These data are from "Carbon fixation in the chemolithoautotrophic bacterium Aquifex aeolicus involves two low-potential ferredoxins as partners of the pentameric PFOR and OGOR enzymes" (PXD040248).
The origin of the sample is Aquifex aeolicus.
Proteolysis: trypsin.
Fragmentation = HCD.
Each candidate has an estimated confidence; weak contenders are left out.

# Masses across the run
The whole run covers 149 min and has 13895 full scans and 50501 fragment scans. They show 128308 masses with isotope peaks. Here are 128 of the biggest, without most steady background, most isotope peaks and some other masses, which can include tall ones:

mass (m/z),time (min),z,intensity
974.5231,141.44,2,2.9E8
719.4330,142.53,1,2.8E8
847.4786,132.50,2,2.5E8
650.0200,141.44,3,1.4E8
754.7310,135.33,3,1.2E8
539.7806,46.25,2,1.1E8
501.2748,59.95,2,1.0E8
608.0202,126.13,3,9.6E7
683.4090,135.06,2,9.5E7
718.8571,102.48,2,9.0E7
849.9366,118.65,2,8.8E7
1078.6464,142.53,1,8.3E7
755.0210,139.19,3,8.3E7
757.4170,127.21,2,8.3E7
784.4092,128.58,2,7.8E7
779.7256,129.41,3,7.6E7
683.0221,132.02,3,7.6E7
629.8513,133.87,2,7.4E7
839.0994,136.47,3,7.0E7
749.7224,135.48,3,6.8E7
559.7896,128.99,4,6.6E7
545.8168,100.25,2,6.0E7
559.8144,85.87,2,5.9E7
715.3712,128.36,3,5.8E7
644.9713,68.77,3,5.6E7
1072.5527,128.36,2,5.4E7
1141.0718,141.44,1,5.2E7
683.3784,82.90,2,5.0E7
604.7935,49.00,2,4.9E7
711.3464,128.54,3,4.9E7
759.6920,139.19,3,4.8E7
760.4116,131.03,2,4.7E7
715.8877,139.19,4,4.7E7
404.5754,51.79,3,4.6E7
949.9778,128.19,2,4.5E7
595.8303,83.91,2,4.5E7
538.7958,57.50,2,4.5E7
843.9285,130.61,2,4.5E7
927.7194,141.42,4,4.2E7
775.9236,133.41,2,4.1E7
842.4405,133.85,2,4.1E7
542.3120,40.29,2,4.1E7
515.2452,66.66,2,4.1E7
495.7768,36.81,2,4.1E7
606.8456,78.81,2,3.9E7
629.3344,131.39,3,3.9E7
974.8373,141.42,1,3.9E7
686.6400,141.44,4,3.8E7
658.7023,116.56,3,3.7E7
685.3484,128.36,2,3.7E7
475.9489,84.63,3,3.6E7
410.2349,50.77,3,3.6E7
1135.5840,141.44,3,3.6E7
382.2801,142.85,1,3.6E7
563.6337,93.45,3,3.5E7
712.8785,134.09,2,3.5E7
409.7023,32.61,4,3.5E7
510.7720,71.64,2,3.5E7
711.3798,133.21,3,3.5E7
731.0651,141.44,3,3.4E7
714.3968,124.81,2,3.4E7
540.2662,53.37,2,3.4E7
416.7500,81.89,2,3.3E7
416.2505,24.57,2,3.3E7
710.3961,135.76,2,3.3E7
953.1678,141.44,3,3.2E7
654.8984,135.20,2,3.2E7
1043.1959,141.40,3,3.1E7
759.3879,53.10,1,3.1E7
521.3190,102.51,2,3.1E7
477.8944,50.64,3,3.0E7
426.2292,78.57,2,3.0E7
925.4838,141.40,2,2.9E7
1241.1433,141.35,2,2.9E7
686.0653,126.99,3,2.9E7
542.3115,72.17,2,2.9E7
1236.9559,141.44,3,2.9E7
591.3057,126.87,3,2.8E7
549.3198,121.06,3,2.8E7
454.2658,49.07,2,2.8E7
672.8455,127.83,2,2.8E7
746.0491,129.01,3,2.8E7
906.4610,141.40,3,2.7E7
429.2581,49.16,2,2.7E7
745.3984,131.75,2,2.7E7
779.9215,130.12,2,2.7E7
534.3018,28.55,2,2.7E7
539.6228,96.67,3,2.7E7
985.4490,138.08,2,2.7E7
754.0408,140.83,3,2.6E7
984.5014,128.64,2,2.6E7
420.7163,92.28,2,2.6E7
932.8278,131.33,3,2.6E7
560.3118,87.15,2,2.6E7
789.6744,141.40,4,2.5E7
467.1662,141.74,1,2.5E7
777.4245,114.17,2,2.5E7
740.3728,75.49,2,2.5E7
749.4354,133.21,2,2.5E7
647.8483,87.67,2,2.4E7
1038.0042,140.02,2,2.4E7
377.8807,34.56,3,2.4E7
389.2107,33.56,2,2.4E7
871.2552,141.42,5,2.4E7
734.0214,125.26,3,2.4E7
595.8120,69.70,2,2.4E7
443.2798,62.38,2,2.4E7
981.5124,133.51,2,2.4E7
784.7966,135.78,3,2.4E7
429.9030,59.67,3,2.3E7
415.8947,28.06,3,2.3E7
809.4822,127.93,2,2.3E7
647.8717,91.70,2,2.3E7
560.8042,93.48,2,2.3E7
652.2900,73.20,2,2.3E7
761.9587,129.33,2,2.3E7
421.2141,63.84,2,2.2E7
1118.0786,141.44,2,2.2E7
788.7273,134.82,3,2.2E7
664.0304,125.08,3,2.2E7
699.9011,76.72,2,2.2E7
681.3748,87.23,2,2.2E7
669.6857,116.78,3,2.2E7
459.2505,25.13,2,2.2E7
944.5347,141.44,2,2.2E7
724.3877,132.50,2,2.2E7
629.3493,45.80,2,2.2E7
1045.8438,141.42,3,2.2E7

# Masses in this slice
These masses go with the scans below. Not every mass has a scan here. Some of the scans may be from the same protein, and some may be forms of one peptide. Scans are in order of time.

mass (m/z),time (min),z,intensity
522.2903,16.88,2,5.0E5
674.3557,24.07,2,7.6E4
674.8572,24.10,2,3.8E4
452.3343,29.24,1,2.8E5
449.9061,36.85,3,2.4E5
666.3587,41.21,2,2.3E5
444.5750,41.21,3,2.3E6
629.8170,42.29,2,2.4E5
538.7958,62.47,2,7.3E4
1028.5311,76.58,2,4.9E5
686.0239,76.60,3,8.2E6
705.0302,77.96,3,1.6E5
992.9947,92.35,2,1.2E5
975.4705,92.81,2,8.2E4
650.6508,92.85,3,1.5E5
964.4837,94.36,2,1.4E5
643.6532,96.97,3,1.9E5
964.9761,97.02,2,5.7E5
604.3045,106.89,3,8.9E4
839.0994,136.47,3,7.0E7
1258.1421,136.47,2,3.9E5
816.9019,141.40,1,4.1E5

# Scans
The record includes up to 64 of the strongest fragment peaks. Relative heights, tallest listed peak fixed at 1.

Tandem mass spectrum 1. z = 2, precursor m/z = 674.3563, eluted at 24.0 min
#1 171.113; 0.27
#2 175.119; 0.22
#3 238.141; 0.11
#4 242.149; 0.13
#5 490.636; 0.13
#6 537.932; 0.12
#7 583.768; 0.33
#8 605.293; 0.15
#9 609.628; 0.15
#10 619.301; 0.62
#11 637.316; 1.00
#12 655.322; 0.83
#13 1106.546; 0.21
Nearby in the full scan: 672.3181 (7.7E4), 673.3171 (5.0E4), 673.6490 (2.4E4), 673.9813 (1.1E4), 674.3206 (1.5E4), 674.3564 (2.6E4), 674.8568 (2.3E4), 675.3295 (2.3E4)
ID: VAASGANVM[Oxidation]EVKR - 0.90
Fragment annotation:
* 171.113 = b2+
* 175.119 = y1+
* 1106.546 = y10+
* 242.149 = b3+

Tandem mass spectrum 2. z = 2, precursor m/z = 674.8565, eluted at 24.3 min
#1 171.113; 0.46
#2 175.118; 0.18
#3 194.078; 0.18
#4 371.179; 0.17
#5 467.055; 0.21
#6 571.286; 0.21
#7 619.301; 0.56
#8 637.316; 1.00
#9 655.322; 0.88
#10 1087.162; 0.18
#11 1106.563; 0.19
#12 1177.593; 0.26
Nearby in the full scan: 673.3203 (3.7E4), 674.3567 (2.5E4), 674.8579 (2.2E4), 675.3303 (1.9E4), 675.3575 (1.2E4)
ID: VAASGANVM[Oxidation]EVKR isolated at M+1 - 0.90
Fragment annotation:
* 171.113 = b2+
* 1177.593 = y11+
* 571.286 = b7+
* 1106.563 = y10+
* 175.118 = y1+

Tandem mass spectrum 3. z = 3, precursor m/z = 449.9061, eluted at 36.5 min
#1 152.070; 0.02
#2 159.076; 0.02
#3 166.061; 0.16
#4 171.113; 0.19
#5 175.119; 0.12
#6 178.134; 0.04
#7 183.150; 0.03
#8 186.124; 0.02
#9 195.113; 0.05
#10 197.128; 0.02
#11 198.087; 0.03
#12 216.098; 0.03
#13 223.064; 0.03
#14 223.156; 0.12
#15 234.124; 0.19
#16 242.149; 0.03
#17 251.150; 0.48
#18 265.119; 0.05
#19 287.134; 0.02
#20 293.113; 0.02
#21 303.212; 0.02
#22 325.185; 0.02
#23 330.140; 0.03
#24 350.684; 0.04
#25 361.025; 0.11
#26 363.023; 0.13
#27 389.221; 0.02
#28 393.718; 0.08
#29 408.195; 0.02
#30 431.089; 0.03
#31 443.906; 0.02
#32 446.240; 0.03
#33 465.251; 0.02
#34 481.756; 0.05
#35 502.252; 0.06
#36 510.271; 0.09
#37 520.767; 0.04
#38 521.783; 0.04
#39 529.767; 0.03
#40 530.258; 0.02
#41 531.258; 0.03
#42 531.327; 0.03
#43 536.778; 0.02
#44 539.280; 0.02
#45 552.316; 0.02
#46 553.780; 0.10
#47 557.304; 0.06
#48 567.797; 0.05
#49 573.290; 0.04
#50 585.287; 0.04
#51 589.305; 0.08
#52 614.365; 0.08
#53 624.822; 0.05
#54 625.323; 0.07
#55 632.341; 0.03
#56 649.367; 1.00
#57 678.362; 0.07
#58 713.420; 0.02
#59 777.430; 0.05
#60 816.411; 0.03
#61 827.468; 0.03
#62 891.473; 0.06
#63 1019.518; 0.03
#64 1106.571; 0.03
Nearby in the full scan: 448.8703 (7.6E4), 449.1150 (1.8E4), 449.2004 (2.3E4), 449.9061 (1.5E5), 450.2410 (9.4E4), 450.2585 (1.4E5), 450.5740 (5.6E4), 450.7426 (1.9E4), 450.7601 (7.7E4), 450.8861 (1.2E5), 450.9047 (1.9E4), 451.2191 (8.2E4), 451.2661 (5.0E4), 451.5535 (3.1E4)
The same neutral mass as scan 1, in a different charge state, but 13 min later. The peaks in common include that scan's b2+, b3+, y1+ and y10+.
ID: VAASGANVM[Oxidation]EVKR - 0.99
Fragment annotation:
* 171.113 = b2+
* 175.119 = y1+
* 553.780 = y10++
* 510.271 = y9++
* 614.365 = y5-CH4SO+
* 589.305 = y11++
* 678.362 = y5+
* 625.323 = y12++ iso1
* 557.304 = y11-CH4SO++
* 891.473 = y7+
* 777.430 = y6+
* 624.822 = y12++
* 481.756 = y8++
* 521.783 = y10-CH4SO++
* 446.240 = y7++
* 242.149 = b3+
* 1019.518 = y9+
* 1106.571 = y10+
* 216.098 = int(ASG)
* 330.140 = int(SGAN)
* 531.327 = y4+
* 198.087 = int(ASG-H2O)
* 443.906 = p-H2O+++
* 287.134 = int(AASG)
* 303.212 = y2+
* 389.221 = y6++

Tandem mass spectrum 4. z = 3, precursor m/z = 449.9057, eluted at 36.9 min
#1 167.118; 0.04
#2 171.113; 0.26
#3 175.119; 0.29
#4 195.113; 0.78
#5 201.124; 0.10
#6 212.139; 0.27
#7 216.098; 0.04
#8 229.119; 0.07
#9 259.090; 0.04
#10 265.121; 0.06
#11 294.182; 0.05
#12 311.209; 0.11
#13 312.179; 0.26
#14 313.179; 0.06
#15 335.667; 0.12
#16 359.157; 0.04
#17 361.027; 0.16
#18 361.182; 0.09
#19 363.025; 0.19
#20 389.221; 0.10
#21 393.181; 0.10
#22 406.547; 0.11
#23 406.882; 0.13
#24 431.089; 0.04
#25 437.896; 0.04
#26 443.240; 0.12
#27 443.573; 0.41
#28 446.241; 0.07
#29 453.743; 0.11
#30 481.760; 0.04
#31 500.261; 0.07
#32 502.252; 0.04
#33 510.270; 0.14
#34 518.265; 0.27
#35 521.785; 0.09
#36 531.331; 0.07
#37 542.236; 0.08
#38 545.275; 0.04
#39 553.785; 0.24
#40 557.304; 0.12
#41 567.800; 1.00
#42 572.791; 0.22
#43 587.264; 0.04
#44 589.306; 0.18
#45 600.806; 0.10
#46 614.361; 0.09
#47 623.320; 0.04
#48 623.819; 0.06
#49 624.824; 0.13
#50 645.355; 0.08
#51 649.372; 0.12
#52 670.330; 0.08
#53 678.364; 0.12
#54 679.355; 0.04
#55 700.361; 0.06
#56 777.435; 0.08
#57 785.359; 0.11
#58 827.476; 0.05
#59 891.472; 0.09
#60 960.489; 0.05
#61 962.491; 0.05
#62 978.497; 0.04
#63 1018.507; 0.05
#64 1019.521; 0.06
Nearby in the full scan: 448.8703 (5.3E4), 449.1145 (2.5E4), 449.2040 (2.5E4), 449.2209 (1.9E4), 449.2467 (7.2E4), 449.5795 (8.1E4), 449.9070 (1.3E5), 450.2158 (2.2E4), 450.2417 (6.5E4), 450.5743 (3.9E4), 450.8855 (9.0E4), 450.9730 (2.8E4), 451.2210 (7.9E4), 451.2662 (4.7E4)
The same precursor as scan 3 and at about the same time. The peaks in common include scan 3's y7+, y7++, y8++, y9+, y9++, y10++, y11++ and y12++.
ID: VAASGANVM[Oxidation]EVKR - 0.99
Fragment annotation:
* 175.119 = y1+
* 171.113 = b2+
* 553.785 = y10++
* 589.306 = y11++
* 510.270 = y9++
* 624.824 = y12++
* 557.304 = y11-CH4SO++
* 678.364 = y5+
* 389.221 = y6++
* 614.361 = y5-CH4SO+
* 891.472 = y7+
* 521.785 = y10-CH4SO++
* 777.435 = y6+
* 446.241 = y7++
* 531.331 = y4+
* 1019.521 = y9+
* 827.476 = y7-CH4SO+
* 216.098 = int(ASG)
* 481.760 = y8++
* 545.275 = y10-NH3++

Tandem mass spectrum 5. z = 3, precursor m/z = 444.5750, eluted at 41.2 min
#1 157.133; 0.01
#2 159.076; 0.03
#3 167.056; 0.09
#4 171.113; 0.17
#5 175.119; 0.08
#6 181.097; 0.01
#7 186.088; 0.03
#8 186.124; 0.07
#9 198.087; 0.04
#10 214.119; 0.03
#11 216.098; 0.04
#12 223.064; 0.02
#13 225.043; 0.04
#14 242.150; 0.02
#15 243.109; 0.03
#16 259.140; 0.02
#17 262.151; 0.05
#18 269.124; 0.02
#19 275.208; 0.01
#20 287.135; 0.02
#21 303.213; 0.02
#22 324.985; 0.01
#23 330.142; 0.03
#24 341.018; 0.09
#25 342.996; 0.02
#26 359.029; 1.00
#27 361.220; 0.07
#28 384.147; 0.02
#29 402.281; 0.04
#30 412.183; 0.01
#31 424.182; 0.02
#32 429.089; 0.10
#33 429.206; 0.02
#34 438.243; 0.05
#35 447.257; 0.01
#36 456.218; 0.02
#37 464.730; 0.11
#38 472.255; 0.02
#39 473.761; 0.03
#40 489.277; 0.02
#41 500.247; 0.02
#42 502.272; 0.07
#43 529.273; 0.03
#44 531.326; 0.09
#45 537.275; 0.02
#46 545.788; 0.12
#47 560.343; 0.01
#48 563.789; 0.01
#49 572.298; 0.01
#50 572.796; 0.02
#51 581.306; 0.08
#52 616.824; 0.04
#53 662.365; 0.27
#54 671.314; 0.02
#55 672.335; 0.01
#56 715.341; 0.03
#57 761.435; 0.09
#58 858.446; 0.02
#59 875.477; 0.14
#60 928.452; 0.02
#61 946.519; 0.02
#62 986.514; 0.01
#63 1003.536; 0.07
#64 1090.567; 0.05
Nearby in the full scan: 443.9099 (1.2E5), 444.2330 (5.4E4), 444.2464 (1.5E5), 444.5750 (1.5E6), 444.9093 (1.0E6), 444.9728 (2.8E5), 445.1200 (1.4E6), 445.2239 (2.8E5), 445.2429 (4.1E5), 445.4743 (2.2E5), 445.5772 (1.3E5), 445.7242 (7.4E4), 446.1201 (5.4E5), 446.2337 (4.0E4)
Compared with scan 4, this peptide measures about 15.99 Da lighter. Shared peaks include that scan's b2+, y1+ and y4+. Moved by the same mass, divided by the ion's charge: that scan's y5+ to 662.365, y6+ to 761.435, y7+ to 875.477, y7++ to 438.243, y8++ to 473.761.
ID: VAASGANVMEVKR - 0.99
Fragment annotation:
* 662.365 = y5+
* 171.113 = b2+
* 875.477 = y7+
* 545.788 = y10++
* 761.435 = y6+
* 531.326 = y4+
* 175.119 = y1+
* 581.306 = y11++
* 1003.536 = y9+
* 502.272 = y9++
* 438.243 = y7++
* 1090.567 = y10+
* 198.087 = int(ASG-H2O)
* 616.824 = y12++
* 216.098 = int(ASG)
* 402.281 = y3+
* 473.761 = y8++
* 330.142 = int(SGAN)
* 243.109 = int(GAN)
* 537.275 = y10-NH3++
* 858.446 = y7-NH3+
* 303.213 = y2+
* 946.519 = y8+
* 287.135 = int(AASG)
* 242.150 = b3+
* 572.796 = y11-NH3++
* 572.298 = y11-H2O++
* 986.514 = y9-NH3+

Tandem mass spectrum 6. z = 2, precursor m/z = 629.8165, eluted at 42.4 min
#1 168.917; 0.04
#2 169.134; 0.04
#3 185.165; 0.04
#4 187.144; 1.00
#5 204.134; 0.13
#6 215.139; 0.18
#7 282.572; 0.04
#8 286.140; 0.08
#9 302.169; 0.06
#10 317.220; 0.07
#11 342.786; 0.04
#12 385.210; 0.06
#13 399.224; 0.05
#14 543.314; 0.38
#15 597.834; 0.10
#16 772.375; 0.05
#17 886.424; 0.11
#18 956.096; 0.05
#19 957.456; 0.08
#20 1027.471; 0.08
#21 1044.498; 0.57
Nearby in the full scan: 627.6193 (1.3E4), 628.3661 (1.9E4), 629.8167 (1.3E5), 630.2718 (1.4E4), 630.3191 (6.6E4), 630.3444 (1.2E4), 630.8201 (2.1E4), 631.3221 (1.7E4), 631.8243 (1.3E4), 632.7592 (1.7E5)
ID: TISANNDPEIGK - 0.99
Fragment annotation:
* 187.144 = a2+
* 1044.498 = y10+
* 543.314 = y5+
* 215.139 = b2+
* 204.134 = y2+
* 886.424 = y8+
* 957.456 = y9+
* 1027.471 = y10-NH3+
* 317.220 = y3+
* 302.169 = b3+
* 772.375 = y7+

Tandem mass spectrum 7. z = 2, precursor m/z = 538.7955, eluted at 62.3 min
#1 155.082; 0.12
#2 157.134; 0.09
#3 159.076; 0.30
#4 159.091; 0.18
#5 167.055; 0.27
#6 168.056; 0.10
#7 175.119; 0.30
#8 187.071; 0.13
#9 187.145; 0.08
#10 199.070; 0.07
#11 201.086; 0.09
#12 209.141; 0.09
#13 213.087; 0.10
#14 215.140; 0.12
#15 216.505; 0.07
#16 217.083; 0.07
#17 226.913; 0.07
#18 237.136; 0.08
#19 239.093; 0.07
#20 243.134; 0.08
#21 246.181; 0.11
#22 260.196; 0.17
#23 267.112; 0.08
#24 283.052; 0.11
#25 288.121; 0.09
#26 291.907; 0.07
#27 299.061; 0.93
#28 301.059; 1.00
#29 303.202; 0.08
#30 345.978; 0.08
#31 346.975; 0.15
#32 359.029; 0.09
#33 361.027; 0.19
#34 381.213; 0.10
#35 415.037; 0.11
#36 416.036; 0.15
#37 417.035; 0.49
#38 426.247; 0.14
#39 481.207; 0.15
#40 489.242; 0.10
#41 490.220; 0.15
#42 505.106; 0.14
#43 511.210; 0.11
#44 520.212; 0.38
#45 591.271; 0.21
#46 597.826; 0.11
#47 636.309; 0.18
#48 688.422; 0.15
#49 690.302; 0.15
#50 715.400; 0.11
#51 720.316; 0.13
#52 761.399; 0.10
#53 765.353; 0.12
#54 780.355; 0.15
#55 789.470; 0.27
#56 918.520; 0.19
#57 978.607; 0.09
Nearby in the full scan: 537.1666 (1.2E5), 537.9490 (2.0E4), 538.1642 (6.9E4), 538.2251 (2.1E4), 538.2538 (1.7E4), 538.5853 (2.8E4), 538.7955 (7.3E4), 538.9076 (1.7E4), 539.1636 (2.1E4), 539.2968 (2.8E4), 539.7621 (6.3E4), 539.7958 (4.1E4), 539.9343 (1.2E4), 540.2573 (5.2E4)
ID: SAETTLEVVK - 0.90
Fragment annotation:
* 159.076 = b2+
* 789.470 = y7+
* 918.520 = y8+
* 490.220 = b5+
* 688.422 = y6+
* 246.181 = y2+
* 288.121 = b3+

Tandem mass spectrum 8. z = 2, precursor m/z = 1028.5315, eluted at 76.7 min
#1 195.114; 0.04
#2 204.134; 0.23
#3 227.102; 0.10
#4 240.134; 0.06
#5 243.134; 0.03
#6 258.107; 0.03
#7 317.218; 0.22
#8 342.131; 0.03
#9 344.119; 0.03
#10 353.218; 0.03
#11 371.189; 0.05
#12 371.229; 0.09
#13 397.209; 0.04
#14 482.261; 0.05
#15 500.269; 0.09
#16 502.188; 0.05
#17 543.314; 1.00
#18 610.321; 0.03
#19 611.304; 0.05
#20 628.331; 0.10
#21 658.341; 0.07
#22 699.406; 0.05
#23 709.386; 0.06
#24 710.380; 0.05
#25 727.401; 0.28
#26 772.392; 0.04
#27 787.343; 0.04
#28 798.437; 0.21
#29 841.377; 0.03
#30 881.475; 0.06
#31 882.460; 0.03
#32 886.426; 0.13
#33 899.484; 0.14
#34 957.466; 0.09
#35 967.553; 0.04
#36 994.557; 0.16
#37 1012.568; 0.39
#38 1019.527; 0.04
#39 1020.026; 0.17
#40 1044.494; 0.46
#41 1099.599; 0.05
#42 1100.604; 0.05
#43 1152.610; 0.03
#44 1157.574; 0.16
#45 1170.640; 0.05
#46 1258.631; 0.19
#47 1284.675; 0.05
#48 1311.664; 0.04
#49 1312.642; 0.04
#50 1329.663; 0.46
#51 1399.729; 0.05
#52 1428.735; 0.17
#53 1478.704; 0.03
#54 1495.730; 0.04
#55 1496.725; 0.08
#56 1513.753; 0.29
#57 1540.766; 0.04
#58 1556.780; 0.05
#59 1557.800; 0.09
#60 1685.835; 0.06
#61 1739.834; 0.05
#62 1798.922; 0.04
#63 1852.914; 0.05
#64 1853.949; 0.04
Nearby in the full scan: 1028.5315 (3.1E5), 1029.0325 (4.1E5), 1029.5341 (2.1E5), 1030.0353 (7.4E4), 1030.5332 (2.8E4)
Relative to scan 6, the neutral mass is about 797.43 Da heavier. The peaks in common include that scan's y2+, y3+, y5+, y7+, y8+, y9+ and y10+. Moved by the same mass: scan 6's b2+ to 1012.568 (b9+ here), b3+ to 1099.599 (b10+ here).
ID: KEIEQVATISANNDPEIGK - 0.99
Fragment annotation:
* 543.314 = y5+
* 1044.494 = y10+
* 1329.663 = y13+
* 1012.568 = b9+
* 1513.753 = b14+
* 727.401 = b6+
* 204.134 = y2+
* 317.218 = y3+
* 798.437 = b7+
* 1258.631 = y12+
* 1020.026 = p-NH3++
* 1428.735 = y14+
* 994.557 = b9-H2O+
* 1157.574 = y11+
* 899.484 = b8+
* 886.426 = y8+
* 227.102 = int(PE)
* 628.331 = b5+
* 371.229 = b3+
* 957.466 = y9+
* 500.269 = b4+
* 1496.725 = b14-NH3+
* 658.341 = y6+
* 881.475 = b8-H2O+
* 709.386 = b6-H2O+
* 240.134 = b2-H2O+
* 1685.835 = y16+
* 710.380 = b6-NH3+
* 699.406 = a6+
* 611.304 = b5-NH3+
* 1100.604 = b10+ iso1
* 482.261 = b4-H2O+
* 1170.640 = b11+
* 1739.834 = b16+
* 1852.914 = b17+
* 1556.780 = y15+
* 1284.675 = b12+
* 1099.599 = b10+
* 1798.922 = y17+
* 1495.730 = b14-H2O+
* 1019.527 = p-H2O++
* 1312.642 = y13-NH3+
* 1311.664 = y13-H2O+
* 397.209 = int(PEIG)
* 772.392 = y7+
* 353.218 = b3-H2O+
* 882.460 = b8-NH3+
* 258.107 = int(EQ)
* 344.119 = int(NND)
* 342.131 = int(DPE)
* 610.321 = b5-H2O+
* 243.134 = int(EI)

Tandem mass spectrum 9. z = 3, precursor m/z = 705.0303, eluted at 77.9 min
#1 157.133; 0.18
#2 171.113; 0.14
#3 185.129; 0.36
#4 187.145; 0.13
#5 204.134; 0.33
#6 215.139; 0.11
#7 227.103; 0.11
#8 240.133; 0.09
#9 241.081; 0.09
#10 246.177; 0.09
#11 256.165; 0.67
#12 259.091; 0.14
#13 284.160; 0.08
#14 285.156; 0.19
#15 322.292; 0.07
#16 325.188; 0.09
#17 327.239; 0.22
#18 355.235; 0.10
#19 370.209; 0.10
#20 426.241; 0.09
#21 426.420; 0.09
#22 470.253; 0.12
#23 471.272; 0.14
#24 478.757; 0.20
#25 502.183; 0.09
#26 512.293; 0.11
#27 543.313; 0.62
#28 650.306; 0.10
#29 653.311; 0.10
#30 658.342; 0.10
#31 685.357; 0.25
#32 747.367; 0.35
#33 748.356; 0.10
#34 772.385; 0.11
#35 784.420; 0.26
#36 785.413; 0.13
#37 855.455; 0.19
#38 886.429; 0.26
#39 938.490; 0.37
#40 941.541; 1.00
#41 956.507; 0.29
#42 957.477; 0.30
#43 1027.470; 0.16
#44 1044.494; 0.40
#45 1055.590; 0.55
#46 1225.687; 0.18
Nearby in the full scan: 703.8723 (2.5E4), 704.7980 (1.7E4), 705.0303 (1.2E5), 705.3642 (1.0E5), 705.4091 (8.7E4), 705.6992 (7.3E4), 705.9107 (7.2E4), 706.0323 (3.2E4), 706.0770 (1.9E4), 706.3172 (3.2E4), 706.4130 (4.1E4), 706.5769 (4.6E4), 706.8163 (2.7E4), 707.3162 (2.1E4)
ID: KEIE[Carbamidomethyl]QVATISANNDPEIGK - 0.30 or [Carbamidomethyl]-KEIEQVATISANNDPEIGK - 0.20 or KE[Carbamidomethyl]IEQVATISANNDPEIGK - 0.10 or K[Carbamidomethyl]EIEQVATISANNDPEIGK - 0.05
These differ only in where the modification sits.
Fragment annotation, assuming the first:
* 543.313 = y5+
* 1044.494 = y10+
* 938.490 = b8-H2O+
* 204.134 = y2+
* 957.477 = y9+
* 956.507 = b8+
* 784.420 = b6+
* 886.429 = y8+
* 685.357 = b5+
* 478.757 = b8++
* 855.455 = b7+
* 1027.470 = y10-NH3+
* 772.385 = y7+
* 658.342 = y6+
* 240.133 = b2-H2O+

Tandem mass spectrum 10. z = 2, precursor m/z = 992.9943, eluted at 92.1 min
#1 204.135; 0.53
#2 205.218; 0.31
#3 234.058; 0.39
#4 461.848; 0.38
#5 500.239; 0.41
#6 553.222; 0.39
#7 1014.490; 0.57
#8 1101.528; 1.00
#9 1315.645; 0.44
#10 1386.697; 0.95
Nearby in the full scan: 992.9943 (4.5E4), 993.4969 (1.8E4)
ID: EIEQVATISANND[Carbamidomethyl]PEIGK - 0.20 or EIEQVATISANNDPE[Carbamidomethyl]IGK - 0.15
These differ only in where the modification sits.
Fragment annotation, assuming the first:
* 1101.528 = y10+
* 1386.697 = y13+
* 1014.490 = y9+
* 204.135 = y2+
* 1315.645 = y12+
* 500.239 = b4+

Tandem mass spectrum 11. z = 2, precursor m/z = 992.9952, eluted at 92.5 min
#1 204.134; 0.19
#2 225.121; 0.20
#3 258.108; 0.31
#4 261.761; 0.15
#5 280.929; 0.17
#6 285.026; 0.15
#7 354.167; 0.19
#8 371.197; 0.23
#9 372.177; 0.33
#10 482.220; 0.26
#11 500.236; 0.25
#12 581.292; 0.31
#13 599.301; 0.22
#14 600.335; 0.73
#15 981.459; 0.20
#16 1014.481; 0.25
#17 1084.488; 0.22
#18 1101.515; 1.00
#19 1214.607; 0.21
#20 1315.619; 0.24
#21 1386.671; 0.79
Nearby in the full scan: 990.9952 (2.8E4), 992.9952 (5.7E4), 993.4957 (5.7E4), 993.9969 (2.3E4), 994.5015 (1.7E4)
ID: EIEQVATISANNDPE[Carbamidomethyl]IGK - 0.35
Fragment annotation:
* 1101.515 = y10+
* 1386.671 = y13+
* 600.335 = y5+
* 372.177 = b3+
* 258.108 = int(EQ)
* 581.292 = b5-H2O+
* 482.220 = b4-H2O+
* 1014.481 = y9+
* 500.236 = b4+
* 599.301 = b5+
* 1084.488 = y10-NH3+
* 1214.607 = y11+
* 225.121 = b2-H2O+
* 204.134 = y2+
* 354.167 = b3-H2O+

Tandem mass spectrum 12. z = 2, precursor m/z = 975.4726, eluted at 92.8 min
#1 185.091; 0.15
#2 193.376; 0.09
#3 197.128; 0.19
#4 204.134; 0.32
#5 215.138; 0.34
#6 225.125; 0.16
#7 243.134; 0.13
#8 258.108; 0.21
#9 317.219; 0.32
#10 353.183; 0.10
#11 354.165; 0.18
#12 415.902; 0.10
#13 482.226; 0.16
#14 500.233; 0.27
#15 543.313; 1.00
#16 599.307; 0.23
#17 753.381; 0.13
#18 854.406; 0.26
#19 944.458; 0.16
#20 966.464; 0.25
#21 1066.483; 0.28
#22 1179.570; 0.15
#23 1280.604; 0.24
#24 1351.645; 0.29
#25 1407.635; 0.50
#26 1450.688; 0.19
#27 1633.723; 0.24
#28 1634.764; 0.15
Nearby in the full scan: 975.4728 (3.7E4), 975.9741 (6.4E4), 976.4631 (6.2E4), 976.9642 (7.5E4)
Relative to scan 8, the neutral mass is about 106.12 Da lighter. The peaks in common include that scan's y2+, y3+ and y5+. Shifted by that mass: scan 8's b14+ to 1407.635 (b13+ here), b16+ to 1633.723 (b15+ here), y15+ to 1450.688 (y14+ here).
ID: EIEQVATISANNDPEIGK plus a sodium ion in place of a proton (+21.982 Da), site not determined - 0.90
Fragment annotation:
* 543.313 = y5+
* 1407.635 = b13+
* 215.138 = a2+
* 317.219 = y3+
* 204.134 = y2+
* 1351.645 = y13+
* 1066.483 = y10+
* 500.233 = b4+
* 854.406 = y16++
* 966.464 = p-H2O++
* 1633.723 = b15+
* 1280.604 = y12+
* 599.307 = b5+
* 258.108 = int(EQ)
* 1450.688 = y14+
* 354.165 = b3-H2O+
* 225.125 = b2-H2O+
* 482.226 = b4-H2O+
* 1179.570 = y11+
* 243.134 = b2+
* 753.381 = b7-H2O+

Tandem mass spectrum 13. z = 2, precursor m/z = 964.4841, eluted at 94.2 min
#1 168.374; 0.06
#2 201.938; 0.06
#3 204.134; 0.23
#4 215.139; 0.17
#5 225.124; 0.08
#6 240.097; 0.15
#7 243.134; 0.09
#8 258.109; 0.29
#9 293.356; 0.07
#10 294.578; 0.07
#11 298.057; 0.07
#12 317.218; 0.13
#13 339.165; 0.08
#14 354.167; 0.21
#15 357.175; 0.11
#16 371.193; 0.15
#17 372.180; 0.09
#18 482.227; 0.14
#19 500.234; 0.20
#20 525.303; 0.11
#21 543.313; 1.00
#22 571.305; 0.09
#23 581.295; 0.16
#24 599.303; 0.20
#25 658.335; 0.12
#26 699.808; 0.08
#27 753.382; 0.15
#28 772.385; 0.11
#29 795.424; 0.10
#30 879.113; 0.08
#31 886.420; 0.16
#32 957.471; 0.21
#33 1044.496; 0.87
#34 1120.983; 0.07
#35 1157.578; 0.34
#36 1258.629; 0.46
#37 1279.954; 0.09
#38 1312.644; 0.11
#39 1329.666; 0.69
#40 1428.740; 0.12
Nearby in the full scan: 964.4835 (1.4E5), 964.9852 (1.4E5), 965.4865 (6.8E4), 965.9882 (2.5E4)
Against scan 12, this peptide measures about 21.98 Da lighter. Recurring here: that scan's b2+, b4+, b5+, y2+, y3+ and y5+. Moved by the same mass: scan 12's y10+ to 1044.496, y11+ to 1157.578, y12+ to 1258.629, y13+ to 1329.666, y14+ to 1428.740.
ID: EIEQVATISANNDPEIGK - 0.99
Fragment annotation:
* 543.313 = y5+
* 1044.496 = y10+
* 1329.666 = y13+
* 1258.629 = y12+
* 1157.578 = y11+
* 258.109 = int(EQ)
* 204.134 = y2+
* 354.167 = b3-H2O+
* 957.471 = y9+
* 599.303 = b5+
* 500.234 = b4+
* 215.139 = a2+
* 886.420 = y8+
* 581.295 = b5-H2O+
* 753.382 = b7-H2O+
* 240.097 = int(EQ-H2O)
* 371.193 = int(IEQ)
* 482.227 = b4-H2O+
* 317.218 = y3+
* 1428.740 = y14+
* 658.335 = y6+
* 1312.644 = y13-NH3+
* 357.175 = int(EQV)
* 525.303 = y5-H2O+
* 772.385 = y7+
* 571.305 = a5+
* 243.134 = b2+
* 372.180 = b3+
* 225.124 = b2-H2O+
* 339.165 = int(EQV-H2O)

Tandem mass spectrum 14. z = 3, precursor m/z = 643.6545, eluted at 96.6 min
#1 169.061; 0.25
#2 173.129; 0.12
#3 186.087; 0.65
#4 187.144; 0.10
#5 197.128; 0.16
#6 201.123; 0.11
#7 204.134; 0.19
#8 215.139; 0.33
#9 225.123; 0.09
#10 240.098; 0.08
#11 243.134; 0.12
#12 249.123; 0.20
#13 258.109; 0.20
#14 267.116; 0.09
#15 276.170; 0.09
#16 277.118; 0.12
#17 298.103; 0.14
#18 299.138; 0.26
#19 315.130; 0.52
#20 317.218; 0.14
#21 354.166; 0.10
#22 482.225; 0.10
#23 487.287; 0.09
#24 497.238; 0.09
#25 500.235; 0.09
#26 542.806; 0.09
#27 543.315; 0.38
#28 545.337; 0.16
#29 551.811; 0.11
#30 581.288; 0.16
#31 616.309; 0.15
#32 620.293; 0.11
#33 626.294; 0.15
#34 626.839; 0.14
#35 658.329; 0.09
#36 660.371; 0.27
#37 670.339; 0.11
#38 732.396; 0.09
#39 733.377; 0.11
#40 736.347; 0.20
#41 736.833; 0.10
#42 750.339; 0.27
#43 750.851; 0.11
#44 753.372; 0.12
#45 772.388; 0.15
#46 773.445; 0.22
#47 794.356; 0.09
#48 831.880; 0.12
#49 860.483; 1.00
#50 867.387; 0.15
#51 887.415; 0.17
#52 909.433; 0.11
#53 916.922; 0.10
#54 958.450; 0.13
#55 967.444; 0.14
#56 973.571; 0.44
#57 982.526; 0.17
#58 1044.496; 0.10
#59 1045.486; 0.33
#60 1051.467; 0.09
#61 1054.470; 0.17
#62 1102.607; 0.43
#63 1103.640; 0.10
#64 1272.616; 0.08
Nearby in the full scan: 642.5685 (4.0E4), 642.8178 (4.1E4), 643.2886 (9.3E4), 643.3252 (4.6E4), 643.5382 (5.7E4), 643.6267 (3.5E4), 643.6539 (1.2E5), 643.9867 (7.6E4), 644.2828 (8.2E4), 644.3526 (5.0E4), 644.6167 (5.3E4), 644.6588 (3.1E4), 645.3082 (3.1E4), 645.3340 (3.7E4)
Compared with scan 13, the neutral mass is about 0.99 Da heavier. The peaks in common include scan 13's b2+, b4+, y2+, y3+, y5+ and y7+. Moved by the same mass: scan 13's y8+ to 887.415, y9+ to 958.450, y10+ to 1045.486.
ID: EIEQVATISAN[Deamidated]NDPEIGK - 0.95
Fragment annotation:
* 543.315 = y5+
* 215.139 = a2+
* 1045.486 = y10+
* 204.134 = y2+
* 887.415 = y8+
* 581.288 = b5-H2O+
* 772.388 = y7+
* 317.218 = y3+
* 958.450 = y9+
* 753.372 = b7-H2O+
* 243.134 = b2+
* 670.339 = b6+
* 482.225 = b4-H2O+
* 354.166 = b3-H2O+
* 500.235 = b4+
* 225.123 = b2-H2O+

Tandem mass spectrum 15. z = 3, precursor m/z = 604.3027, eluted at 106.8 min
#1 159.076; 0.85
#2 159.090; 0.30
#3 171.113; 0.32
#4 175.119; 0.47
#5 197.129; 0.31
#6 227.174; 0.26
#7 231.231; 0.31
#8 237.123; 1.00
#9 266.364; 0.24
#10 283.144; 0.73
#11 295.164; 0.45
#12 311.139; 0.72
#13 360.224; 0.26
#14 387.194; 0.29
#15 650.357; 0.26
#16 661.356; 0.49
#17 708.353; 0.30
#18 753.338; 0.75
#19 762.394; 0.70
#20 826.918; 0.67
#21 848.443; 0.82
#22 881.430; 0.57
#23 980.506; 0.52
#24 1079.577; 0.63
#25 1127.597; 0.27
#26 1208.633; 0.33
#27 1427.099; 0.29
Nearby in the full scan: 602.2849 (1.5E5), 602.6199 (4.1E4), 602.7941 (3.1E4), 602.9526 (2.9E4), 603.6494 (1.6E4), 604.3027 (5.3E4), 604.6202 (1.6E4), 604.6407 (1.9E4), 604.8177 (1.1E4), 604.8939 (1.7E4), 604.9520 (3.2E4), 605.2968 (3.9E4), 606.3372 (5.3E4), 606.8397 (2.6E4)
ID: SAETTLEVVKGMQFDR - 0.99
Fragment annotation:
* 159.076 = b2+
* 753.338 = y6+
* 283.144 = y4++
* 762.394 = y13++
* 826.918 = y14++
* 1079.577 = y9+
* 881.430 = y7+
* 980.506 = y8+
* 661.356 = y11++
* 175.119 = y1+
* 1208.633 = y10+

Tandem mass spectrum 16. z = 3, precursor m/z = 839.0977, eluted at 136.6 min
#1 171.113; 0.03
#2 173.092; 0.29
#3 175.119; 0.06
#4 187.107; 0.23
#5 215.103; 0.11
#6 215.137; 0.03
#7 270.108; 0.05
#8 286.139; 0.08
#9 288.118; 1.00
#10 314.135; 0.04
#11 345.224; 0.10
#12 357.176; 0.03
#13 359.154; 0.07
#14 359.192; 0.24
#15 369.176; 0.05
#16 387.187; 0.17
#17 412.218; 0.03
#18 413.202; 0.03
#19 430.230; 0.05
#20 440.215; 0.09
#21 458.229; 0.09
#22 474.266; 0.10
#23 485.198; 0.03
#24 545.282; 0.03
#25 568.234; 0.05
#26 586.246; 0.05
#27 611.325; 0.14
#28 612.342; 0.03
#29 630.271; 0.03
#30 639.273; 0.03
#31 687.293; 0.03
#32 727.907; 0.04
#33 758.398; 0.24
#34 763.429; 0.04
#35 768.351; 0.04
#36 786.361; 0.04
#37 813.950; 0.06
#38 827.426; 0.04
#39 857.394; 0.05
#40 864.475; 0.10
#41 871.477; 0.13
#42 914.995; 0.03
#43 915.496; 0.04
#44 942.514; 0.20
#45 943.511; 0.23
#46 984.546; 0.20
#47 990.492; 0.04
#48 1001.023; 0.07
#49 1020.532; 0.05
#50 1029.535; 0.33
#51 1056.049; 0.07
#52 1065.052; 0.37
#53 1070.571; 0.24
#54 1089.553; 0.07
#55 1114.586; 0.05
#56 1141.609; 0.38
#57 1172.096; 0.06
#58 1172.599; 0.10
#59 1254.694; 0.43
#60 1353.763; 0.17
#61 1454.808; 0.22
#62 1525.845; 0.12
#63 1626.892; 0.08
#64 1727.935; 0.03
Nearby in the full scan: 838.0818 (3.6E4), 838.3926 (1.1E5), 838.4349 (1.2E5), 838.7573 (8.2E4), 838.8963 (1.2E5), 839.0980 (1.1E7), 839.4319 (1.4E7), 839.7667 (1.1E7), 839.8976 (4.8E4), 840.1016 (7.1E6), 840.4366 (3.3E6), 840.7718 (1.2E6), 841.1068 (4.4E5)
ID: TADVAGDGTTTATVLAQAIFHEGLR - 0.99
Fragment annotation:
* 288.118 = b3+
* 1254.694 = y11+
* 1141.609 = y10+
* 1065.052 = y21++
* 1029.535 = y20++
* 173.092 = b2+
* 359.192 = a4+
* 758.398 = y6+
* 1070.571 = y9+
* 187.107 = int(DV-CO)
* 943.511 = y18++
* 1454.808 = y13+
* 942.514 = y8+
* 387.187 = b4+
* 1353.763 = y12+
* 611.325 = y5+
* 871.477 = y7+
* 1525.845 = y14+
* 215.103 = int(DV)
* 864.475 = y16++
* 345.224 = y3+
* 1172.599 = y23++ iso1
* 474.266 = y4+
* 440.215 = b5-H2O+
* 286.139 = int(ADV)
* 1626.892 = y15+
* 1056.049 = y21-H2O++
* 1001.023 = y19++
* 813.950 = y15++
* 1172.096 = y23++
* 175.119 = y1+
* 369.176 = b4-H2O+
* 1020.532 = y20-H2O++
* 1114.586 = y22++
* 270.108 = b3-H2O+
* 763.429 = y14++
* 915.496 = y17++ iso1
* 727.907 = y13++
* 357.176 = int(ADVA)
* 687.293 = b8+
* 1727.935 = y16+
* 914.995 = y17++
* 171.113 = int(VA)
* 630.271 = b7+

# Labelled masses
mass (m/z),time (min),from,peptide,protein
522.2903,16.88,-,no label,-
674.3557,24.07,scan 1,VAASGANVM[Oxidation]EVKR,groEL
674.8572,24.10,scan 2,VAASGANVM[Oxidation]EVKR isolated at M+1,groEL
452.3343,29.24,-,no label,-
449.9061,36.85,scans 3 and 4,VAASGANVM[Oxidation]EVKR,groEL
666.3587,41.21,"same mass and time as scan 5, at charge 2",VAASGANVMEVKR,groEL
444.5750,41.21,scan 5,VAASGANVMEVKR,groEL
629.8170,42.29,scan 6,TISANNDPEIGK,groEL
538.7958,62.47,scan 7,SAETTLEVVK,groEL
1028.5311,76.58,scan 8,KEIEQVATISANNDPEIGK,groEL
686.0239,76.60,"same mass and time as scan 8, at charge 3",KEIEQVATISANNDPEIGK,groEL
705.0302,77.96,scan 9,KEIE[Carbamidomethyl]QVATISANNDPEIGK (only a guess),"groEL, if the peptide is right"
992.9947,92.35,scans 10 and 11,EIEQVATISANNDPE[Carbamidomethyl]IGK (only a guess),"groEL, if the peptide is right"
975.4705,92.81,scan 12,EIEQVATISANNDPEIGK with a sodium ion in place of a proton (+21.982 Da) (unlocalised),groEL
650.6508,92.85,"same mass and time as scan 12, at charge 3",EIEQVATISANNDPEIGK with a sodium ion in place of a proton (+21.982 Da) (unlocalised),groEL
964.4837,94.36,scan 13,EIEQVATISANNDPEIGK,groEL
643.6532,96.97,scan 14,EIEQVATISAN[Deamidated]NDPEIGK,groEL
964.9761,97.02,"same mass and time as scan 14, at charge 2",EIEQVATISAN[Deamidated]NDPEIGK,groEL
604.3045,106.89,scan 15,SAETTLEVVKGMQFDR,groEL
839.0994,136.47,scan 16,TADVAGDGTTTATVLAQAIFHEGLR,groEL
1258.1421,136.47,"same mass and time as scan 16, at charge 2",TADVAGDGTTTATVLAQAIFHEGLR,groEL
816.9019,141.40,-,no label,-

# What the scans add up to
- Scans 1, 2, 3, 4, 5, 6, 7, 8, 12, 13, 14, 15 and 16: 7 peptides of Chaperonin GroEL (groEL, O67943). These scans cover residues 81-118, 142-160 and 182-197 of its 545 residues. Scans 9, 10 and 11 may belong here too.